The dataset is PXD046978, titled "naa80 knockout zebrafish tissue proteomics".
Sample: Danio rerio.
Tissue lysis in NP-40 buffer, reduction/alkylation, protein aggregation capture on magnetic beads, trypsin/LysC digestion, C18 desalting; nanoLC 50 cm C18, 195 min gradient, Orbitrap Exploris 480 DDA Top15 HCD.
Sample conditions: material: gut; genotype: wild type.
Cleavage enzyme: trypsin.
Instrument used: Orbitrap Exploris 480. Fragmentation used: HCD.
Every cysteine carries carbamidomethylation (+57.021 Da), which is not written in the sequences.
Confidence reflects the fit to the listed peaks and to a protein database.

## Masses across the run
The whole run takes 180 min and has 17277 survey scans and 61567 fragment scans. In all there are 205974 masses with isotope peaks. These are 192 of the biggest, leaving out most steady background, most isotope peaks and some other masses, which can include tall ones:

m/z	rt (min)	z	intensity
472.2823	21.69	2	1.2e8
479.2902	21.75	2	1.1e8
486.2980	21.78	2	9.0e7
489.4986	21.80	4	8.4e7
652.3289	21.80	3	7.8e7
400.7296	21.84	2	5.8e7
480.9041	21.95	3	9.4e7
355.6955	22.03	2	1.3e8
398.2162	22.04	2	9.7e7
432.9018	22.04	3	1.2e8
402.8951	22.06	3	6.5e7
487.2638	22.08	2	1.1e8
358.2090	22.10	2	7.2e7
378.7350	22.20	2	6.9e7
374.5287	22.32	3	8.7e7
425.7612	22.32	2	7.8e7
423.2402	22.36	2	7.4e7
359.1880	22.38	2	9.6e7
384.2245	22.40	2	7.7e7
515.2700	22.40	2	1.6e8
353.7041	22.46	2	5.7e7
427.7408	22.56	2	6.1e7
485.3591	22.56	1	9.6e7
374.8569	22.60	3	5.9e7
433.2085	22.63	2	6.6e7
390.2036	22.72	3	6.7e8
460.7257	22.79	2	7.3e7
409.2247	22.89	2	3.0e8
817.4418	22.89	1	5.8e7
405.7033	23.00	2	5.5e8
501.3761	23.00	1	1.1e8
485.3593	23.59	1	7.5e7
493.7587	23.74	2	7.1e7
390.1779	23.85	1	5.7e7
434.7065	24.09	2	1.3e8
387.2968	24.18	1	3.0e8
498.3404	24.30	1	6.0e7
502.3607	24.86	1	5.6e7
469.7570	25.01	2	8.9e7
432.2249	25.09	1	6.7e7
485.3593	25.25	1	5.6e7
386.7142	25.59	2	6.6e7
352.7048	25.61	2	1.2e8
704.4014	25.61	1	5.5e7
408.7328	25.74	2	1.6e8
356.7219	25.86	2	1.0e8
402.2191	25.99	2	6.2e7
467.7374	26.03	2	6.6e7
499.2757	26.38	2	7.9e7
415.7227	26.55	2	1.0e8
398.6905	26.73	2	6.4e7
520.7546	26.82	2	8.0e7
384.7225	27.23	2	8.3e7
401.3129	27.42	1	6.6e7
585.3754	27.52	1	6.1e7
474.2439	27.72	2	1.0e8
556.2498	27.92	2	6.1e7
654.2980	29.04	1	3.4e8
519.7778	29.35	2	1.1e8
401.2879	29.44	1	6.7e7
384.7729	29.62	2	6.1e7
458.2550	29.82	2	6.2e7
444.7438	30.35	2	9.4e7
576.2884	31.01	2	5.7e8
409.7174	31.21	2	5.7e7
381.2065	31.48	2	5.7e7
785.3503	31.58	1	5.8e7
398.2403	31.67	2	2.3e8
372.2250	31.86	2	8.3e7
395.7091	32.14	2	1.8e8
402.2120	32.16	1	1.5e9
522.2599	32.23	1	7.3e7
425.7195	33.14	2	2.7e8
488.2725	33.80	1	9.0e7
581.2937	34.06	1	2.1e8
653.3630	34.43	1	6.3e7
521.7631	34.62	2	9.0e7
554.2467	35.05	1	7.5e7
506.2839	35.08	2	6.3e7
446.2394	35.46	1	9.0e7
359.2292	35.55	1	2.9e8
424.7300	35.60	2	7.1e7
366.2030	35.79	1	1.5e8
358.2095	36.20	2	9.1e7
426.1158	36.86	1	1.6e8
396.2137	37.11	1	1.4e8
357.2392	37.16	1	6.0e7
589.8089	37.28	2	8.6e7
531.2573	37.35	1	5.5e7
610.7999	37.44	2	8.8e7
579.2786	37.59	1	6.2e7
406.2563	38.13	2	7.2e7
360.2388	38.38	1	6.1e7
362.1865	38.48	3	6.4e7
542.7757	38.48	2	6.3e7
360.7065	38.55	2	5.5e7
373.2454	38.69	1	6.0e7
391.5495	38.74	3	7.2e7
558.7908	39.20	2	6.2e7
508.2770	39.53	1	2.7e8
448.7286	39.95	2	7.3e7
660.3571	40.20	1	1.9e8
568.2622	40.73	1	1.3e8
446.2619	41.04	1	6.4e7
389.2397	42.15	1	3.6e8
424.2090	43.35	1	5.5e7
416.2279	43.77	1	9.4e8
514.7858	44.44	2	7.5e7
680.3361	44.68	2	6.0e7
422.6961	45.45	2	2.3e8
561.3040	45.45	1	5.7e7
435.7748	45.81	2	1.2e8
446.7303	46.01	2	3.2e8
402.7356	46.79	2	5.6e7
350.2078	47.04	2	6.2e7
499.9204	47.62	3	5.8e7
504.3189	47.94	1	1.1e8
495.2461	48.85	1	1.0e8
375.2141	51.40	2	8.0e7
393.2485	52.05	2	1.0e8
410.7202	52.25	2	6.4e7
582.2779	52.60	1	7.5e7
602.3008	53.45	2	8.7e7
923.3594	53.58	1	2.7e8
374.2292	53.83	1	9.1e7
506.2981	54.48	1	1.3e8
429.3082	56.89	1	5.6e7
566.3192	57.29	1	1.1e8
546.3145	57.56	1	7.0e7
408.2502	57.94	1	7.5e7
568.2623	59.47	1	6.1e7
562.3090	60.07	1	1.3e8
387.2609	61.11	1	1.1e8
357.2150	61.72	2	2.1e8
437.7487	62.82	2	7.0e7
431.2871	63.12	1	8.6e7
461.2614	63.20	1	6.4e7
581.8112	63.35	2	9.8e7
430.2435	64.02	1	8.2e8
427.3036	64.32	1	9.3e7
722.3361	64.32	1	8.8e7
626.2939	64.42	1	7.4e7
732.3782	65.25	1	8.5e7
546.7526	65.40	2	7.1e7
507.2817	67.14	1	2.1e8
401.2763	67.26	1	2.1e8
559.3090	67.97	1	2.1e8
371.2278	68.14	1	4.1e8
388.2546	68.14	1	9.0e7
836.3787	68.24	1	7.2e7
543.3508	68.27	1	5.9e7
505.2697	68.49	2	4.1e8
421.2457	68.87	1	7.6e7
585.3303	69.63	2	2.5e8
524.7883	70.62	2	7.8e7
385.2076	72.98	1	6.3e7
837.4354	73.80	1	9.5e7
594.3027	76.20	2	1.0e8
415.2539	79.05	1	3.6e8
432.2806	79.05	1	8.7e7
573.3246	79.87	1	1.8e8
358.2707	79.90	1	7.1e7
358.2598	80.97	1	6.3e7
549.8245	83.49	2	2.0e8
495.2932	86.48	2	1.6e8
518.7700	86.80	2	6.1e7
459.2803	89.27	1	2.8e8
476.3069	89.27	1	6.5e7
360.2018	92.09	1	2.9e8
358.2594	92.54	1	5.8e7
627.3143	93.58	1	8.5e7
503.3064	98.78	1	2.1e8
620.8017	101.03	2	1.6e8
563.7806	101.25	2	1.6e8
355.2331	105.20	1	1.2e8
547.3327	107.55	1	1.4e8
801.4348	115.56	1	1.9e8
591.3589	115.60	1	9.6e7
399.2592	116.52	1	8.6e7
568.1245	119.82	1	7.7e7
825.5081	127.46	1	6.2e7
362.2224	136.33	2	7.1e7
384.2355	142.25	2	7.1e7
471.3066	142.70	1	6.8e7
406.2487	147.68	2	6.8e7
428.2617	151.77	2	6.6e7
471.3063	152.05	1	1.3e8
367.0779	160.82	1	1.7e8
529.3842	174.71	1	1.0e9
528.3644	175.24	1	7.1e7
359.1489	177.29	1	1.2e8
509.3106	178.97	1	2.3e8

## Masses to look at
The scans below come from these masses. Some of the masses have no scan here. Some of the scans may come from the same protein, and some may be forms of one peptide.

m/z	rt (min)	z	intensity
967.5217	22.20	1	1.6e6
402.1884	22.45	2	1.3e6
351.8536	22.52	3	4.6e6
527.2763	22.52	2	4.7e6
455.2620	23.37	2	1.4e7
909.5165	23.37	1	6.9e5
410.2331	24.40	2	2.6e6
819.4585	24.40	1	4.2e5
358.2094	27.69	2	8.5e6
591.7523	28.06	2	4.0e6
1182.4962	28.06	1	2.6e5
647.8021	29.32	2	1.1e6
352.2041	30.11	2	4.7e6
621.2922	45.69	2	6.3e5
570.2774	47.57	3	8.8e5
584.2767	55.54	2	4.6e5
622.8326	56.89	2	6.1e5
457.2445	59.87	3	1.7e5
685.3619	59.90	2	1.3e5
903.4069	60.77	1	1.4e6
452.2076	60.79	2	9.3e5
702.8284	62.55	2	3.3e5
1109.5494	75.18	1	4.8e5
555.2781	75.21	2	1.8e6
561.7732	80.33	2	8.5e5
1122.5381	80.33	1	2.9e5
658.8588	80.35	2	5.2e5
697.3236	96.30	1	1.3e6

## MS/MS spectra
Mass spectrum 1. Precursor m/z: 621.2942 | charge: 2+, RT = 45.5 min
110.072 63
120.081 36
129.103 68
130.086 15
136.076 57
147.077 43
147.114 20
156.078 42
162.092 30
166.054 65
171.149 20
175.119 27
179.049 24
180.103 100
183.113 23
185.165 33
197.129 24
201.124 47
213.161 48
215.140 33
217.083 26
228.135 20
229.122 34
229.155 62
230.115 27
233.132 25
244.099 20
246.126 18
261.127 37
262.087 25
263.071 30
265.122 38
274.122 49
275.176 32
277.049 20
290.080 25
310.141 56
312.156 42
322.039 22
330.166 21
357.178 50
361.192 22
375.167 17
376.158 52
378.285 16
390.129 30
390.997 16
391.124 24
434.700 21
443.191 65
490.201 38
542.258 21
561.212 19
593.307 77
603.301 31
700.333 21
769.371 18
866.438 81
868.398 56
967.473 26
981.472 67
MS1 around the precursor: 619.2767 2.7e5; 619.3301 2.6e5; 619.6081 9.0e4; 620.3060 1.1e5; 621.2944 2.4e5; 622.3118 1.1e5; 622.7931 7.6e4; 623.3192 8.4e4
Hits:
- IM[Oxidation]DPNIVGTEH - confident
From: ATP synthase subunit beta (atp5f1b, A8WGC6)
Explained peaks:
110.072: immonium H
156.078: y1
197.129: b2-CH4SO
233.132: a2
261.127: b2
312.156: b3-CH4SO
376.158: b3
443.191: y4
542.258: y5
700.333: b6
866.438: y8
981.472: y9

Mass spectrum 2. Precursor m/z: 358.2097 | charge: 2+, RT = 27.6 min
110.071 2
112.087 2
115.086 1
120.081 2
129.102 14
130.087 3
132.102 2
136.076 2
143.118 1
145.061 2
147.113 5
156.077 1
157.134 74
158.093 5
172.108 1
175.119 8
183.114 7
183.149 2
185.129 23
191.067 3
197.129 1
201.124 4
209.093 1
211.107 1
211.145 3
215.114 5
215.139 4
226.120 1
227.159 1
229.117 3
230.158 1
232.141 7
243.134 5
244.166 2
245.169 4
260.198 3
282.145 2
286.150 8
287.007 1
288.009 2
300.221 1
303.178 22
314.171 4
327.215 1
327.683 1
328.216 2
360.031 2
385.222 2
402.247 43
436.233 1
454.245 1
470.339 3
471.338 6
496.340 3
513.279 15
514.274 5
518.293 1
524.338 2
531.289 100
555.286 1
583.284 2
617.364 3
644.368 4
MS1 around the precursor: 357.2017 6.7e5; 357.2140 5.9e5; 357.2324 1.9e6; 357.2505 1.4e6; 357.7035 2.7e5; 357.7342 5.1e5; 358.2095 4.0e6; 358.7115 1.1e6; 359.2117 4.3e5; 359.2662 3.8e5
Hits:
- ALEVAGR - confident
From: ATP synthase subunit beta (atp5f1b, A8WGC6)
Explained peaks:
112.087: immonium R-NH3
157.134: a2
158.093: y1-NH3
175.119: y1
185.129: b2
201.124: internal EV-CO
211.107: internal EV-H2O
215.114: y2-NH3
215.139: internal LE-CO
229.117: internal EV
232.141: y2
243.134: internal LE
286.150: y3-NH3
303.178: y3
314.171: b3
385.222: y4-NH3
402.247: y4
513.279: y5-H2O
531.289: y5
644.368: y6

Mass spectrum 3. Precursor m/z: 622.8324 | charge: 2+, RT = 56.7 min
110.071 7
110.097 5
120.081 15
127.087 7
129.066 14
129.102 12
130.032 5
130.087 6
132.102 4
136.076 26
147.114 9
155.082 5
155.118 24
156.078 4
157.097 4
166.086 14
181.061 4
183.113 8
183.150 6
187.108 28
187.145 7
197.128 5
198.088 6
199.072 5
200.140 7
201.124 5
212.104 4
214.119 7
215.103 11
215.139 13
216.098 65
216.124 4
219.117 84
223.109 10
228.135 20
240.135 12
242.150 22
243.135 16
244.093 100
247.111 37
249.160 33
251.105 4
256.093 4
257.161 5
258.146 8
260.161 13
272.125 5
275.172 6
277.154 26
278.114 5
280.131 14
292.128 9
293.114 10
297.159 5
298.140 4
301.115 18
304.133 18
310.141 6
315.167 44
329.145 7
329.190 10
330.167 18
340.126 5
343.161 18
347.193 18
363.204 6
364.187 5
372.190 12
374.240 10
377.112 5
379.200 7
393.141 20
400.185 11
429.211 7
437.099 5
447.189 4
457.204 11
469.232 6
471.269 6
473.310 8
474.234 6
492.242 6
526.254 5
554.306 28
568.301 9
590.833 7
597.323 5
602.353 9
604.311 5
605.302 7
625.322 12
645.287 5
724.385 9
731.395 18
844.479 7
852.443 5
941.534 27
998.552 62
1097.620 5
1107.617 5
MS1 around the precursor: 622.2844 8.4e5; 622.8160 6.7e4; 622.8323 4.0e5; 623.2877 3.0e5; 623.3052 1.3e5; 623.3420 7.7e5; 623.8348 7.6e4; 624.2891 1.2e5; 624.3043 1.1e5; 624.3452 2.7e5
Hits:
- M[Oxidation]VGPIEEVVQK - confident
From: ATP synthase subunit beta (atp5f1b, A8WGC6)
Explained peaks:
129.102: y1-H2O
130.087: y1-NH3
147.114: y1
183.113: b2-CH4SO
219.117: a2
240.135: b3-CH4SO
247.111: b2
257.161: y2-H2O
258.146: y2-NH3
275.172: y2
304.133: b3
374.240: y3
469.232: internal PIEE
471.269: y8(2+)
473.310: y4
568.301: internal PIEEV
590.833: precursor-CH4SO(2+)
602.353: y5
731.395: y6
844.479: y7
941.534: y8
998.552: y9
1097.620: y10

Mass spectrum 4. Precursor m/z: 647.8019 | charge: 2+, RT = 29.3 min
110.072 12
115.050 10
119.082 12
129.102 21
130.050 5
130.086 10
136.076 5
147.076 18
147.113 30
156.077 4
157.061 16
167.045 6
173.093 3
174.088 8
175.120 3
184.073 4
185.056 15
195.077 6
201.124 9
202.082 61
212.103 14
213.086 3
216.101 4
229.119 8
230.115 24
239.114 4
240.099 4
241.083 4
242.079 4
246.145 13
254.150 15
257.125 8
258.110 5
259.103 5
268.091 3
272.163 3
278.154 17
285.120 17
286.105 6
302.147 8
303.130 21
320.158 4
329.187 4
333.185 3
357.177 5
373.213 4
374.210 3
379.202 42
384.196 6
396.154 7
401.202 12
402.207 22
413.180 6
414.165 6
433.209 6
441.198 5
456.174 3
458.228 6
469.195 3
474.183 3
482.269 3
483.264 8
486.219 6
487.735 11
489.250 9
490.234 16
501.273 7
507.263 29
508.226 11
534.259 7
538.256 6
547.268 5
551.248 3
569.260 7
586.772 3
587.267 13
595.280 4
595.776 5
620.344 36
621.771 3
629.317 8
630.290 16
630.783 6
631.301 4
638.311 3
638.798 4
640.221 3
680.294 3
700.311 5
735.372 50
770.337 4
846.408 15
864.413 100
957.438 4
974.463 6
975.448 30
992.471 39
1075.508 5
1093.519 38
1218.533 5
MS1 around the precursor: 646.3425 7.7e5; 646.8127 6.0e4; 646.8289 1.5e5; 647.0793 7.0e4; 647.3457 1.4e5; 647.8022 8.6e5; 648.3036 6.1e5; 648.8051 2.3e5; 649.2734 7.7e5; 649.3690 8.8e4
Hits:
- SNTQEDIQTMK - confident
From: chymotrypsin (ctrb.3, Q561U4)
Explained peaks:
129.102: y1-H2O
130.086: y1-NH3
147.113: y1
174.088: a2
184.073: b2-H2O
185.056: b2-NH3
201.124: internal DI-CO
202.082: b2
212.103: internal TQ-H2O
229.119: internal DI
230.115: internal TQ
240.099: internal QE-H2O
258.110: internal QE
278.154: y2
285.120: b3-H2O
286.105: b3-NH3
303.130: b3
357.177: internal DIQ
379.202: y3
413.180: b4-H2O
414.165: b4-NH3
458.228: internal DIQT
474.183: internal TQED
486.219: internal QEDI
487.735: y8-H2O(2+)
489.250: y4-H2O
490.234: y4-NH3
507.263: y4
538.256: y9-H2O(2+)
547.268: y9(2+)
595.280: y10-H2O(2+)
595.776: y10-NH3(2+)
620.344: y5
638.798: precursor-H2O(2+)
735.372: y6
770.337: b7-H2O
846.408: y7-H2O
864.413: y7
974.463: y8-H2O
975.448: y8-NH3
992.471: y8
1075.508: y9-H2O
1093.519: y9

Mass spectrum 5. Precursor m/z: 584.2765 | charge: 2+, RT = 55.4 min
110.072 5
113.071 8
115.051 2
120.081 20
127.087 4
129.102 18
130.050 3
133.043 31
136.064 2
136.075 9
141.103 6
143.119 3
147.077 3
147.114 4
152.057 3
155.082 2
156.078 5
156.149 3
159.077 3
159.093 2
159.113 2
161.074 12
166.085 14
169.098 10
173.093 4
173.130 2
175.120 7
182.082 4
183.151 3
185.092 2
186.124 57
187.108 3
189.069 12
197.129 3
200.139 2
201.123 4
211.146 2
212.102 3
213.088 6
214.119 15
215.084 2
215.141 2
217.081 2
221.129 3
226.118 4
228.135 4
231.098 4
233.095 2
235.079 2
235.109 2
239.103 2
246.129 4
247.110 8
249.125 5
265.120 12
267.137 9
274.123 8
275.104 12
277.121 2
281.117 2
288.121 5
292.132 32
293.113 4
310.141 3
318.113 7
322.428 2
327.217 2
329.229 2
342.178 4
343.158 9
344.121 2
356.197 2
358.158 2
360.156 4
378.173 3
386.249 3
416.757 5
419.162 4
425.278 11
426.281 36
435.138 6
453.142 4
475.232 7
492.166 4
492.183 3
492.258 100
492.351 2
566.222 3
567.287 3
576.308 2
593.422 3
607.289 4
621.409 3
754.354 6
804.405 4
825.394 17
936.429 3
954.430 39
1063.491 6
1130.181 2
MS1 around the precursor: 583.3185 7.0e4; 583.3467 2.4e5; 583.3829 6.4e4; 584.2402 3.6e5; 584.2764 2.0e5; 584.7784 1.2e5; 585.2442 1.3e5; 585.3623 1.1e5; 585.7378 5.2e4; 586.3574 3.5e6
Hits:
- NVEAFDPGYR - confident
From: Receptor for retinol uptake stra6 (stra6, F1RAX4)
Explained peaks:
120.081: immonium F
136.075: immonium Y
175.120: y1
186.124: a2
214.119: b2
343.158: b3
360.156: internal FDP
378.173: y3-NH3
475.232: y4-NH3
492.258: y4
607.289: y5
754.354: y6
825.394: y7
936.429: y8-H2O
954.430: y8

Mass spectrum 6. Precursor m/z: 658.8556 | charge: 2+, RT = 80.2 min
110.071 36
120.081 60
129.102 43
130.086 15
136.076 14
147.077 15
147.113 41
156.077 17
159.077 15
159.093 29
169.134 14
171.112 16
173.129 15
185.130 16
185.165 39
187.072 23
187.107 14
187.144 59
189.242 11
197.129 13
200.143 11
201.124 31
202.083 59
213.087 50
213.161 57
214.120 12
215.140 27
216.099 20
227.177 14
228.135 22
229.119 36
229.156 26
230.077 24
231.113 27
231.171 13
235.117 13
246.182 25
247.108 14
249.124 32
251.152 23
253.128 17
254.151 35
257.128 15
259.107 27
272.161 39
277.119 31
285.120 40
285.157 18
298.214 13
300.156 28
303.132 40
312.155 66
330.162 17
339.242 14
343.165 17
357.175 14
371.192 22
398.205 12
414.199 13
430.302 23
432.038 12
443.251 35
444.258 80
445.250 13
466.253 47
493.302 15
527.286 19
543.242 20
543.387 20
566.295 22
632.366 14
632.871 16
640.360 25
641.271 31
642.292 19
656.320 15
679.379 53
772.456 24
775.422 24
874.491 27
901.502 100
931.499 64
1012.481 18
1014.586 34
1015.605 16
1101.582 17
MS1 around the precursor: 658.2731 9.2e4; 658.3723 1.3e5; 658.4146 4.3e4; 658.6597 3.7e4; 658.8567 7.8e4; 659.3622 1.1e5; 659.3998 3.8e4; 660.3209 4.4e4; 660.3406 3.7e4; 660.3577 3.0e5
Hits:
- SNTIENDIALVK - confident
From: chymotrypsin (ctrb.3, Q561U4)
Explained peaks:
129.102: y1-H2O
130.086: y1-NH3
147.113: y1
202.083: b2
229.156: y2-NH3
246.182: y2
285.120: b3-H2O
303.132: b3
398.205: b4-H2O
430.302: y4
543.387: y5
772.456: y7
901.502: y8
1014.586: y9

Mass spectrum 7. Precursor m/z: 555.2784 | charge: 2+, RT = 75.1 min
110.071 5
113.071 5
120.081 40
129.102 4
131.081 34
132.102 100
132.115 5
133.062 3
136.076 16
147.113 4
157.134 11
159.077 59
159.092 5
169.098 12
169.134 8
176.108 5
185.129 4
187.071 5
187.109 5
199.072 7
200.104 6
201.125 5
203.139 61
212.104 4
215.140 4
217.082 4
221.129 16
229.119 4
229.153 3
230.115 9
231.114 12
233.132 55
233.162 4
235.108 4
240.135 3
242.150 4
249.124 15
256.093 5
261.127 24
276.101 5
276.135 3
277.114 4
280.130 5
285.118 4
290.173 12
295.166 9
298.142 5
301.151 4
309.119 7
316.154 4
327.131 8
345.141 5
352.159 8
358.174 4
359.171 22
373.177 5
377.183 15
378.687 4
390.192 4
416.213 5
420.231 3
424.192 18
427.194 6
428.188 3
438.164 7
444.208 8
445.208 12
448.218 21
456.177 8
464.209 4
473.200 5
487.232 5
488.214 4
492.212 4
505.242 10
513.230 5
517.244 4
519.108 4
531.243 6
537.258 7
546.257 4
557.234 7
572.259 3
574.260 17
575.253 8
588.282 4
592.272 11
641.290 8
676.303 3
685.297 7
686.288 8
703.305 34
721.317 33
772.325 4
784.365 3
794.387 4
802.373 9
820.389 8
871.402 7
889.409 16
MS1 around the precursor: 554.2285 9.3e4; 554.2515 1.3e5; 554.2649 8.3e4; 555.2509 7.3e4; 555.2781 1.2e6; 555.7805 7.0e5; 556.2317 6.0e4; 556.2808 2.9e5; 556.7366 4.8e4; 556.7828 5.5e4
Hits:
- FTQAGSEVSAL - confident
From: ATP synthase subunit beta (atp5f1b, A8WGC6)
Explained peaks:
120.081: immonium F
131.081: internal SA-CO
132.102: y1
159.077: internal SA
169.098: internal VS-H2O
185.129: y2-H2O
187.109: internal VS
199.072: internal SE-H2O
200.104: internal QA
201.125: internal EV-CO
203.139: y2
212.104: internal TQ-H2O
217.082: internal SE
221.129: a2
229.119: internal EV
230.115: internal TQ
231.114: b2-H2O
249.124: b2
290.173: y3
301.151: internal TQA
345.141: internal AGSE
358.174: internal TQAG
359.171: b3-H2O
377.183: b3
448.218: b4
487.232: b5-H2O
488.214: b5-NH3
505.242: b5
574.260: b6-H2O
575.253: b6-NH3
592.272: b6
703.305: b7-H2O
721.317: b7
802.373: b8-H2O
820.389: b8
889.409: b9-H2O

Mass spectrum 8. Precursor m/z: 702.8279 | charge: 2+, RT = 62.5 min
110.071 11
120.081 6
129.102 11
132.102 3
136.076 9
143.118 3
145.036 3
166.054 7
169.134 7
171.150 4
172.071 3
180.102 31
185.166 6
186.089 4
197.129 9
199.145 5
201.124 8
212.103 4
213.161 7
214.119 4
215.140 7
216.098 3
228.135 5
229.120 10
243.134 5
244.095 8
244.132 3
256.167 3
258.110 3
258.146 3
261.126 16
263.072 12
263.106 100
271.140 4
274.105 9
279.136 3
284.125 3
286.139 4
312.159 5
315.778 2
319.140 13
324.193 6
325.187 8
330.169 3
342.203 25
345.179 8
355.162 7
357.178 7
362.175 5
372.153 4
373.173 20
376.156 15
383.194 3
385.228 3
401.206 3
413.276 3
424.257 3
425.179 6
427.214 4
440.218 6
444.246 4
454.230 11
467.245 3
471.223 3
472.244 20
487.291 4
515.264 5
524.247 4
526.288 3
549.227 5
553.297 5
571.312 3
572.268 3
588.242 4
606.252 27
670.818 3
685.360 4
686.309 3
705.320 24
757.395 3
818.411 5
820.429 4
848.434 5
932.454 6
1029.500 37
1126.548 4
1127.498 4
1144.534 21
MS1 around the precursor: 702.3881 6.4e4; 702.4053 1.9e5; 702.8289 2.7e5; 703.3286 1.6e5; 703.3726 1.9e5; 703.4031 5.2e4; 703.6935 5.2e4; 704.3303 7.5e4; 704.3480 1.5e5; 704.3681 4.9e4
Against scan 1, the neutral mass is about 163.07 Da heavier. Recurring here: that scan's b2 and b3. Moved by the same mass: that scan's y1 to 319.140 (y2 here), y4 to 606.252 (y5 here), y5 to 705.320 (y6 here), y8 to 1029.500 (y9 here), y9 to 1144.534 (y10 here).
Hits:
- IM[Oxidation]DPNIVGTEHY - confident
From: ATP synthase subunit beta (atp5f1b, A8WGC6)
Explained peaks:
110.071: immonium H
136.076: immonium Y
197.129: b2-CH4SO
258.146: internal VGT
261.126: b2
319.140: y2
325.187: internal PNI
376.156: b3
424.257: internal PNIV
425.179: internal GTEH
549.227: y4
588.242: y5-H2O
606.252: y5
705.320: y6
818.411: y7
932.454: y8
1029.500: y9
1127.498: y10-NH3
1144.534: y10

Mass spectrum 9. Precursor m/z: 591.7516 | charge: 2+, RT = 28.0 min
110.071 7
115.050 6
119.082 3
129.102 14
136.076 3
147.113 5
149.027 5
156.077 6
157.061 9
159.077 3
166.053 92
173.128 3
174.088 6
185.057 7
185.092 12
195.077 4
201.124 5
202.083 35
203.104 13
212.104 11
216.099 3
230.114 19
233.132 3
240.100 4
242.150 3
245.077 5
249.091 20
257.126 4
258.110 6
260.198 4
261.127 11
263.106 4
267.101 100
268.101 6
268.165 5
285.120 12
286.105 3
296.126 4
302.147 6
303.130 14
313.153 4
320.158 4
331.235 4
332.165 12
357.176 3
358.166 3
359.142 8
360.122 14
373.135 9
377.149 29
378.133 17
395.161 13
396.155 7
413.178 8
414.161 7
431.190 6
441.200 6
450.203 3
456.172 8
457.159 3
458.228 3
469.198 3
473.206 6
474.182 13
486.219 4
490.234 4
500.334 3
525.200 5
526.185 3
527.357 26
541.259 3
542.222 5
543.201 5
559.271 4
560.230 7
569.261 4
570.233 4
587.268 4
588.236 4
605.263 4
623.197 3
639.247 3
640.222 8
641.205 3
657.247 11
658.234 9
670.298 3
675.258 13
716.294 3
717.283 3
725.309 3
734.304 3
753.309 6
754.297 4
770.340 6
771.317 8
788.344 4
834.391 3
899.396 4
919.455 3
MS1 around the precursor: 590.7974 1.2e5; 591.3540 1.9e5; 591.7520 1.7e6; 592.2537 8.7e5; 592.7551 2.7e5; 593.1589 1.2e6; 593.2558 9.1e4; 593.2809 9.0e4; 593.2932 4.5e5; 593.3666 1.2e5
Compared with scan 4, the neutral mass is about 112.10 Da lighter. Shared peaks include scan 4's b2 and b3. Shifted by that mass: that scan's y2 to 166.053 (y1 here), y3 to 267.101 (y2 here), y4 to 395.161 (y3 here).
Hits:
- SNTQEDIQTM[Oxidation] - confident
From: chymotrypsin (ctrb.3, Q561U4)
Explained peaks:
166.053: y1
174.088: a2
185.057: b2-NH3
202.083: b2
203.104: y2-CH4SO
212.104: internal TQ-H2O
216.099: internal NT
230.114: internal TQ
240.100: internal QE-H2O
242.150: internal IQ
245.077: internal ED
249.091: y2-H2O
258.110: internal QE
267.101: y2
285.120: b3-H2O
286.105: b3-NH3
303.130: b3
357.176: internal DIQ
373.135: internal QED
377.149: y3-H2O
378.133: y3-NH3
395.161: y3
413.178: b4-H2O
414.161: b4-NH3
431.190: b4
458.228: internal DIQT
474.182: internal TQED
486.219: internal QEDI
490.234: y4-H2O
542.222: b5-H2O
543.201: b5-NH3
559.271: y5-CH4SO
560.230: b5
605.263: y5-H2O
657.247: b6-H2O
658.234: b6-NH3
675.258: b6
734.304: y6-H2O
770.340: b7-H2O
771.317: b7-NH3
788.344: b7

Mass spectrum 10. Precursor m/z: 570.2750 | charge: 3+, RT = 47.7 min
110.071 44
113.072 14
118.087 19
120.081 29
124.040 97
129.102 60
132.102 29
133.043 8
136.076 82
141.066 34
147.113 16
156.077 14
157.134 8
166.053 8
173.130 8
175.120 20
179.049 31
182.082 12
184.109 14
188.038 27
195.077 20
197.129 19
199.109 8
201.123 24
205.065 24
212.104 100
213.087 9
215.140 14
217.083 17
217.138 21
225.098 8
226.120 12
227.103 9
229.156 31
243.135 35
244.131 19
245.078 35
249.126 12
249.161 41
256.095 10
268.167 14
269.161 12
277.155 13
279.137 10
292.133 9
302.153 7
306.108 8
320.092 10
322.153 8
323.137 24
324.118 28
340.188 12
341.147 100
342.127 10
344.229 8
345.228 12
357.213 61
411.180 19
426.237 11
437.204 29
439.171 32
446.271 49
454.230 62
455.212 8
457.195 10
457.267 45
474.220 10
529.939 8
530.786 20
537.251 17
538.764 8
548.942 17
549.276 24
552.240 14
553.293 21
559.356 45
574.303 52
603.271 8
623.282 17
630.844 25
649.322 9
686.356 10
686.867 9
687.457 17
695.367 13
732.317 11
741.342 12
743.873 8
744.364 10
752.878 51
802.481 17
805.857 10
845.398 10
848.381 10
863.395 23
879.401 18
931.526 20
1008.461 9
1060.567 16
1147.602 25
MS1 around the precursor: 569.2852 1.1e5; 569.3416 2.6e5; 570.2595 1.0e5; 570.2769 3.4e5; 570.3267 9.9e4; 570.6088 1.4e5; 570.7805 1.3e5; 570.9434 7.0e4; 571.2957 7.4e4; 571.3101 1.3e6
Hits:
- GM[Oxidation]DELSEEDKLTVAR - confident
From: ATP synthase subunit beta (atp5f1b, A8WGC6)
Explained peaks:
141.066: b2-CH4SO
175.120: y1
205.065: b2
256.095: b3-CH4SO
320.092: b3
344.229: y6(2+)
345.228: y3
357.213: internal DKL
446.271: y4
457.267: y8-H2O(2+)
530.786: y9(2+)
548.942: precursor-CH4SO(3+)
549.276: precursor-CH4SO(3+) isotope
559.356: y5
574.303: y10(2+)
630.844: y11(2+)
686.356: y12-H2O(2+)
687.457: y6
695.367: y12(2+)
743.873: y13-H2O(2+)
744.364: y13-NH3(2+)
752.878: y13(2+)
802.481: y7
931.526: y8
1060.567: y9
1147.602: y10

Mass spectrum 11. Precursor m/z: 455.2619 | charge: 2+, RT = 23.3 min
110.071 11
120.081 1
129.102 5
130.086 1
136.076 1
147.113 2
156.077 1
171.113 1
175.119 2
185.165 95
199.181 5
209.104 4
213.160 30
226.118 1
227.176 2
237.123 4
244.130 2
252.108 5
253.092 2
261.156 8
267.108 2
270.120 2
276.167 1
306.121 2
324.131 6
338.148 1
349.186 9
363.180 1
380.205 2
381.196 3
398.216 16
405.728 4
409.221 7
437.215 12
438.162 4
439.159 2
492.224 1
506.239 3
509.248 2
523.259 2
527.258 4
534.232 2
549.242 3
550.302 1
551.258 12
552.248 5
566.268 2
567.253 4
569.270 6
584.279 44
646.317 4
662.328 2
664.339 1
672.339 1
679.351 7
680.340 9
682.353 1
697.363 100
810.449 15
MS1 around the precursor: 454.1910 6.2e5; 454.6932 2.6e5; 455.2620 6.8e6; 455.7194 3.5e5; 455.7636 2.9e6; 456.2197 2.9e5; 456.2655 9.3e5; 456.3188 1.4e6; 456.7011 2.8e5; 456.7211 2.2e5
Hits:
- VILGEHNK - confident
From: chymotrypsin (ctrb.3, Q561U4)
Explained peaks:
110.071: immonium H
129.102: y1-H2O
130.086: y1-NH3
147.113: y1
171.113: internal LG
185.165: a2
199.181: internal IL-CO
213.160: b2
227.176: internal IL
244.130: y2-NH3
252.108: internal HN
261.156: y2
267.108: internal EH
306.121: internal GEH-H2O
324.131: internal GEH
349.186: y6(2+)
380.205: y3-H2O
398.216: y3
405.728: y7(2+)
437.215: internal LGEH
509.248: y4-H2O
527.258: y4
566.268: y5-H2O
567.253: y5-NH3
584.279: y5
679.351: y6-H2O
680.340: y6-NH3
697.363: y6
810.449: y7

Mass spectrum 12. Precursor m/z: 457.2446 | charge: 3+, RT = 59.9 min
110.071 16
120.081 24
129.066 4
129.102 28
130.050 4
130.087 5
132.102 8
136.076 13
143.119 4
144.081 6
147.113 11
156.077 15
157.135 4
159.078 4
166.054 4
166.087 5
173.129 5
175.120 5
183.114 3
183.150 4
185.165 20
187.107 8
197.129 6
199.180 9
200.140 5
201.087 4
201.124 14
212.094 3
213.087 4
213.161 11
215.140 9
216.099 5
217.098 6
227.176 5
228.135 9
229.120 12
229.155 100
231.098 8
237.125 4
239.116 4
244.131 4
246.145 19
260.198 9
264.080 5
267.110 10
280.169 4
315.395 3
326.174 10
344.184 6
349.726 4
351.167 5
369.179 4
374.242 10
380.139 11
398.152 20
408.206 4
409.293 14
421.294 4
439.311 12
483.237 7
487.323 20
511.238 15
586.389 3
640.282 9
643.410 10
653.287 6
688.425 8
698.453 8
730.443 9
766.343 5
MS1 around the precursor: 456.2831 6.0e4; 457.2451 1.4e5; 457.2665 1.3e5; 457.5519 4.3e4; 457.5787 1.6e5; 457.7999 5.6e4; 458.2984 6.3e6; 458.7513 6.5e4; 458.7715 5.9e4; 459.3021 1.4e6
Hits:
- HEMIESGVINLK - confident
From: ATP synthase subunit beta (atp5f1b, A8WGC6)
Explained peaks:
110.071: immonium H
129.102: y1-H2O
130.087: y1-NH3
147.113: y1
239.116: a2
244.131: internal SGV
260.198: y2
267.110: b2
374.242: y3
380.139: b3-H2O
398.152: b3
483.237: a4
487.323: y4
511.238: b4
586.389: y5
640.282: b5
643.410: y6
730.443: y7

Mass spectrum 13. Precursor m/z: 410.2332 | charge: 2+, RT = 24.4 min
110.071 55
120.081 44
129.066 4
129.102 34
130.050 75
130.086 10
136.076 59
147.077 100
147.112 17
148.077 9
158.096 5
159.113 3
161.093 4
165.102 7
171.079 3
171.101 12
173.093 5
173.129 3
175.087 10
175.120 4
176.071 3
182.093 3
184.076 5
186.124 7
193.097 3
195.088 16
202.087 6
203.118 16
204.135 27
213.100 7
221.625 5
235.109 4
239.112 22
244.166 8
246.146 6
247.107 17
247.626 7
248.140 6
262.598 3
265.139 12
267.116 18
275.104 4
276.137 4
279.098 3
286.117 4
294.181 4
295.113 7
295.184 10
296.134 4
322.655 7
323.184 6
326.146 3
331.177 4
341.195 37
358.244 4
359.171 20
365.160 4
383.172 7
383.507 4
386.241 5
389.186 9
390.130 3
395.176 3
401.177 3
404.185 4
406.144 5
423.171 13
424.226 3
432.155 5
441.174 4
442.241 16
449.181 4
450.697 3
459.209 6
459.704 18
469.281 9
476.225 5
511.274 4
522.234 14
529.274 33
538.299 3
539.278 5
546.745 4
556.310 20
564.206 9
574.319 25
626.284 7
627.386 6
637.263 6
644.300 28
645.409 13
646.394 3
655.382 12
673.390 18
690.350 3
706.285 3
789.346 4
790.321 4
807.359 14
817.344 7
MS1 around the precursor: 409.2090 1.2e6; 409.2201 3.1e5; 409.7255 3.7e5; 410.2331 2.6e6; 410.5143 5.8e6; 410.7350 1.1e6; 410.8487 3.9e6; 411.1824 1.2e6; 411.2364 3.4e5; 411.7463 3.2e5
Hits:
- KGSITSVQ - fairly confident
From: ATP synthase subunit beta (atp5f1b, A8WGC6)
Explained peaks:
129.066: y1-H2O
130.050: y1-NH3
147.077: y1
186.124: b2
246.146: y2
358.244: a4
386.241: b4
469.281: b5-H2O
556.310: b6-H2O
574.319: b6
655.382: b7-H2O
673.390: b7

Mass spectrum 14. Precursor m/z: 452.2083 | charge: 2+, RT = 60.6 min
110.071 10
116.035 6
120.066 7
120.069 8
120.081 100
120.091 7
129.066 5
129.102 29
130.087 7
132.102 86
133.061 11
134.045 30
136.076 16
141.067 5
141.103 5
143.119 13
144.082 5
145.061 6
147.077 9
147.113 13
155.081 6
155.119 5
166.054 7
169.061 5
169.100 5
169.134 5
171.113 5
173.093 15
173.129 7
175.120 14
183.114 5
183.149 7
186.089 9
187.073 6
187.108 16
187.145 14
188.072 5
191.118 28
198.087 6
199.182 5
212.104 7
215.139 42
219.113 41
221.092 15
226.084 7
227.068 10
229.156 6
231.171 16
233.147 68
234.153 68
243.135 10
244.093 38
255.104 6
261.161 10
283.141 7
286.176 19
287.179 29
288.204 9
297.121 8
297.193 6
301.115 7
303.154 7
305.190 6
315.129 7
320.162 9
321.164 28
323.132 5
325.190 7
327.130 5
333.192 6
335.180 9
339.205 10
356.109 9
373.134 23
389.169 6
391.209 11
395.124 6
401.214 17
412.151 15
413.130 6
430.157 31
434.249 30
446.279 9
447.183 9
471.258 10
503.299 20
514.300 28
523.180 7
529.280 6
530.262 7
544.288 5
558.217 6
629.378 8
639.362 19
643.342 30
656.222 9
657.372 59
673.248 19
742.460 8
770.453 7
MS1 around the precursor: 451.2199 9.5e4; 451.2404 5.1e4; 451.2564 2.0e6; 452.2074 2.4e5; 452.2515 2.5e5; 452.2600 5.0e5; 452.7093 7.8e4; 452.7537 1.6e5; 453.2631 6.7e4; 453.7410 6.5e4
Hits:
- DQEGQDVL - confident
From: ATP synthase subunit beta (atp5f1b, A8WGC6)
Explained peaks:
132.102: y1
226.084: b2-H2O
227.068: b2-NH3
231.171: y2
244.093: b2
356.109: b3-NH3
373.134: b3
412.151: b4-H2O
413.130: b4-NH3
430.157: b4
558.217: b5
656.222: b6-NH3
673.248: b6

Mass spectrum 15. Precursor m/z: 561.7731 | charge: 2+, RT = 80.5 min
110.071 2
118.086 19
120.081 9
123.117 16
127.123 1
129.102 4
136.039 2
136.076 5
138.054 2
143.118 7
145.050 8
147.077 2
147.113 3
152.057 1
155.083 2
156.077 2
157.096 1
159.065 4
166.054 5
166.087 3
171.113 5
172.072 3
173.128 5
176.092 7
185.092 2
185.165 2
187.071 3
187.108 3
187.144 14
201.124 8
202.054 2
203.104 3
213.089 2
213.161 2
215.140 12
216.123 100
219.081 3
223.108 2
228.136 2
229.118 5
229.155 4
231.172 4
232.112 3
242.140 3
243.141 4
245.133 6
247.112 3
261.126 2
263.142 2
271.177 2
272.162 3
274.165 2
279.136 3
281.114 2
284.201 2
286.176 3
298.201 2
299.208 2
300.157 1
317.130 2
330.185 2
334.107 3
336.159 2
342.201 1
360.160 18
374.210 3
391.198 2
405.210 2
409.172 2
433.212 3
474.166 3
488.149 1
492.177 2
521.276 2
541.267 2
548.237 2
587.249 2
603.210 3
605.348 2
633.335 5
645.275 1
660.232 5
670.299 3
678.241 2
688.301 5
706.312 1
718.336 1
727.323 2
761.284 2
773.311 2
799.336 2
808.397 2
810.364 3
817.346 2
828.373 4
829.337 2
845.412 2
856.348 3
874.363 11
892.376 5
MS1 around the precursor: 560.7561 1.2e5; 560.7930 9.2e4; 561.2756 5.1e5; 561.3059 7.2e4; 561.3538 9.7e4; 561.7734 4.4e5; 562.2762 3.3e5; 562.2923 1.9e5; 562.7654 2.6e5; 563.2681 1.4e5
Hits:
- TIAM[Oxidation]DGTEGLV - confident
From: ATP synthase subunit beta (atp5f1b, A8WGC6)
Explained peaks:
118.086: y1
187.144: a2
213.161: y2-H2O
215.140: b2
231.172: y2
286.176: b3
433.212: b4
541.267: b6-CH4SO
548.237: b5
587.249: b6-H2O
688.301: b7-H2O
706.312: b7
817.346: b8-H2O
828.373: b9-CH4SO
874.363: b9-H2O
892.376: b9

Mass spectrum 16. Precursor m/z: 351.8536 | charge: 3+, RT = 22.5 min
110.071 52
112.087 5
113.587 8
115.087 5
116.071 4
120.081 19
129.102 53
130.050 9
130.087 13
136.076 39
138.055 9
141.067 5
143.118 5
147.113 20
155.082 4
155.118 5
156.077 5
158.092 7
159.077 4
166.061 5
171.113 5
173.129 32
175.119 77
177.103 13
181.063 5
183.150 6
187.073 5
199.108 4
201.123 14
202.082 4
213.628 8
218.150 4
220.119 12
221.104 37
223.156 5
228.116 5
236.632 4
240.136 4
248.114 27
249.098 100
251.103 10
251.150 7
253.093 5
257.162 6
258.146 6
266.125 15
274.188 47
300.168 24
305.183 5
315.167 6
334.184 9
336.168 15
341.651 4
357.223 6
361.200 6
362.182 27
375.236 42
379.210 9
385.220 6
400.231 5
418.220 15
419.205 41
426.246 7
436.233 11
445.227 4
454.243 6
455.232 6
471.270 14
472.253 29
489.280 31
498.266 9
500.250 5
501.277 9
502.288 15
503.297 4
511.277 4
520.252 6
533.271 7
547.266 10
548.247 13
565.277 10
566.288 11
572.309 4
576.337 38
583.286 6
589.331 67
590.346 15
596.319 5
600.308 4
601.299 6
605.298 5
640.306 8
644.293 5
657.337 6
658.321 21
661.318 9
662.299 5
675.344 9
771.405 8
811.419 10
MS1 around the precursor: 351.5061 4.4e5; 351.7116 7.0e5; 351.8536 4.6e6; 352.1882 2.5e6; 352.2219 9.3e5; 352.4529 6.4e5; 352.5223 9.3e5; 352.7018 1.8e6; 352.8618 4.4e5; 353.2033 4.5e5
Hits:
- QHLGENTVR - confident
From: ATP synthase subunit beta (atp5f1b, A8WGC6)
Explained peaks:
110.071: immonium H
112.087: immonium R-NH3
143.118: internal LG-CO
158.092: y1-NH3
159.077: internal GE-CO
171.113: internal LG
173.129: internal TV-CO
175.119: y1
187.073: internal GE
201.123: internal TV
223.156: internal HL-CO
236.632: y4-NH3(2+)
248.114: b2-H2O
249.098: b2-NH3
251.150: internal HL
257.162: y2-NH3
266.125: b2
274.188: y2
315.167: internal NTV
357.223: y3-H2O
361.200: b3-H2O
362.182: b3-NH3
375.236: y3
379.210: b3
418.220: b4-H2O
419.205: b4-NH3
436.233: b4
454.243: y8-H2O(2+)
471.270: y4-H2O
472.253: y4-NH3
489.280: y4
547.266: b5-H2O
548.247: b5-NH3
565.277: b5
600.308: y5-H2O
601.299: y5-NH3
657.337: y6-H2O
658.321: y6-NH3
675.344: y6
771.405: y7-NH3

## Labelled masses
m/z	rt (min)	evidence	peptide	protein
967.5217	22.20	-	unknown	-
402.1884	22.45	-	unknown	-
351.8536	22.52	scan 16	QHLGENTVR	atp5f1b
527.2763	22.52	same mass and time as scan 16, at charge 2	QHLGENTVR	atp5f1b
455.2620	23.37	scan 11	VILGEHNK	ctrb.3
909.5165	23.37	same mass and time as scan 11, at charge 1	VILGEHNK	ctrb.3
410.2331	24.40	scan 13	KGSITSVQ	atp5f1b
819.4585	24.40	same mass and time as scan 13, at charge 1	KGSITSVQ	atp5f1b
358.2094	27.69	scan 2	ALEVAGR	atp5f1b
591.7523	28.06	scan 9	SNTQEDIQTM[Oxidation]	ctrb.3
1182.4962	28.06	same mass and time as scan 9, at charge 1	SNTQEDIQTM[Oxidation]	ctrb.3
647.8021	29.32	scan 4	SNTQEDIQTMK	ctrb.3
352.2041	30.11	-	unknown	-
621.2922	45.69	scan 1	IM[Oxidation]DPNIVGTEH	atp5f1b
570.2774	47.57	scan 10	GM[Oxidation]DELSEEDKLTVAR	atp5f1b
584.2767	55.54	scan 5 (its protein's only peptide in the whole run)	NVEAFDPGYR	stra6 (rests on one peptide)
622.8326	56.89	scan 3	M[Oxidation]VGPIEEVVQK	atp5f1b
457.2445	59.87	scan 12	HEMIESGVINLK	atp5f1b
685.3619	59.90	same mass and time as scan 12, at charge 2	HEMIESGVINLK	atp5f1b
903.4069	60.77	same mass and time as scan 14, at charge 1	DQEGQDVL	atp5f1b
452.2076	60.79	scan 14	DQEGQDVL	atp5f1b
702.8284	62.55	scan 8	IM[Oxidation]DPNIVGTEHY	atp5f1b
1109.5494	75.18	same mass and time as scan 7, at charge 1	FTQAGSEVSAL	atp5f1b
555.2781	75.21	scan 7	FTQAGSEVSAL	atp5f1b
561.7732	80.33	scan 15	TIAM[Oxidation]DGTEGLV	atp5f1b
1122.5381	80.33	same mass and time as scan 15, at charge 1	TIAM[Oxidation]DGTEGLV	atp5f1b
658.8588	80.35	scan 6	SNTIENDIALVK	ctrb.3
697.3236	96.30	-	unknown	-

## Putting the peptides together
- Scans 1, 2, 3, 7, 8, 10, 12, 13, 14, 15 and 16: 11 peptides of ATP synthase subunit beta (atp5f1b, A8WGC6). These scans cover residues 74-80, 90-109, 237-248, 284-291, 300-310, 340-347, 396-407, 431-445 and 498-508 of its 517 residues.
- Scans 4, 6, 9 and 11: 4 peptides of chymotrypsin (ctrb.3, Q561U4). These scans cover residues 84-91, 94-104 and 116-127 of its 265 residues.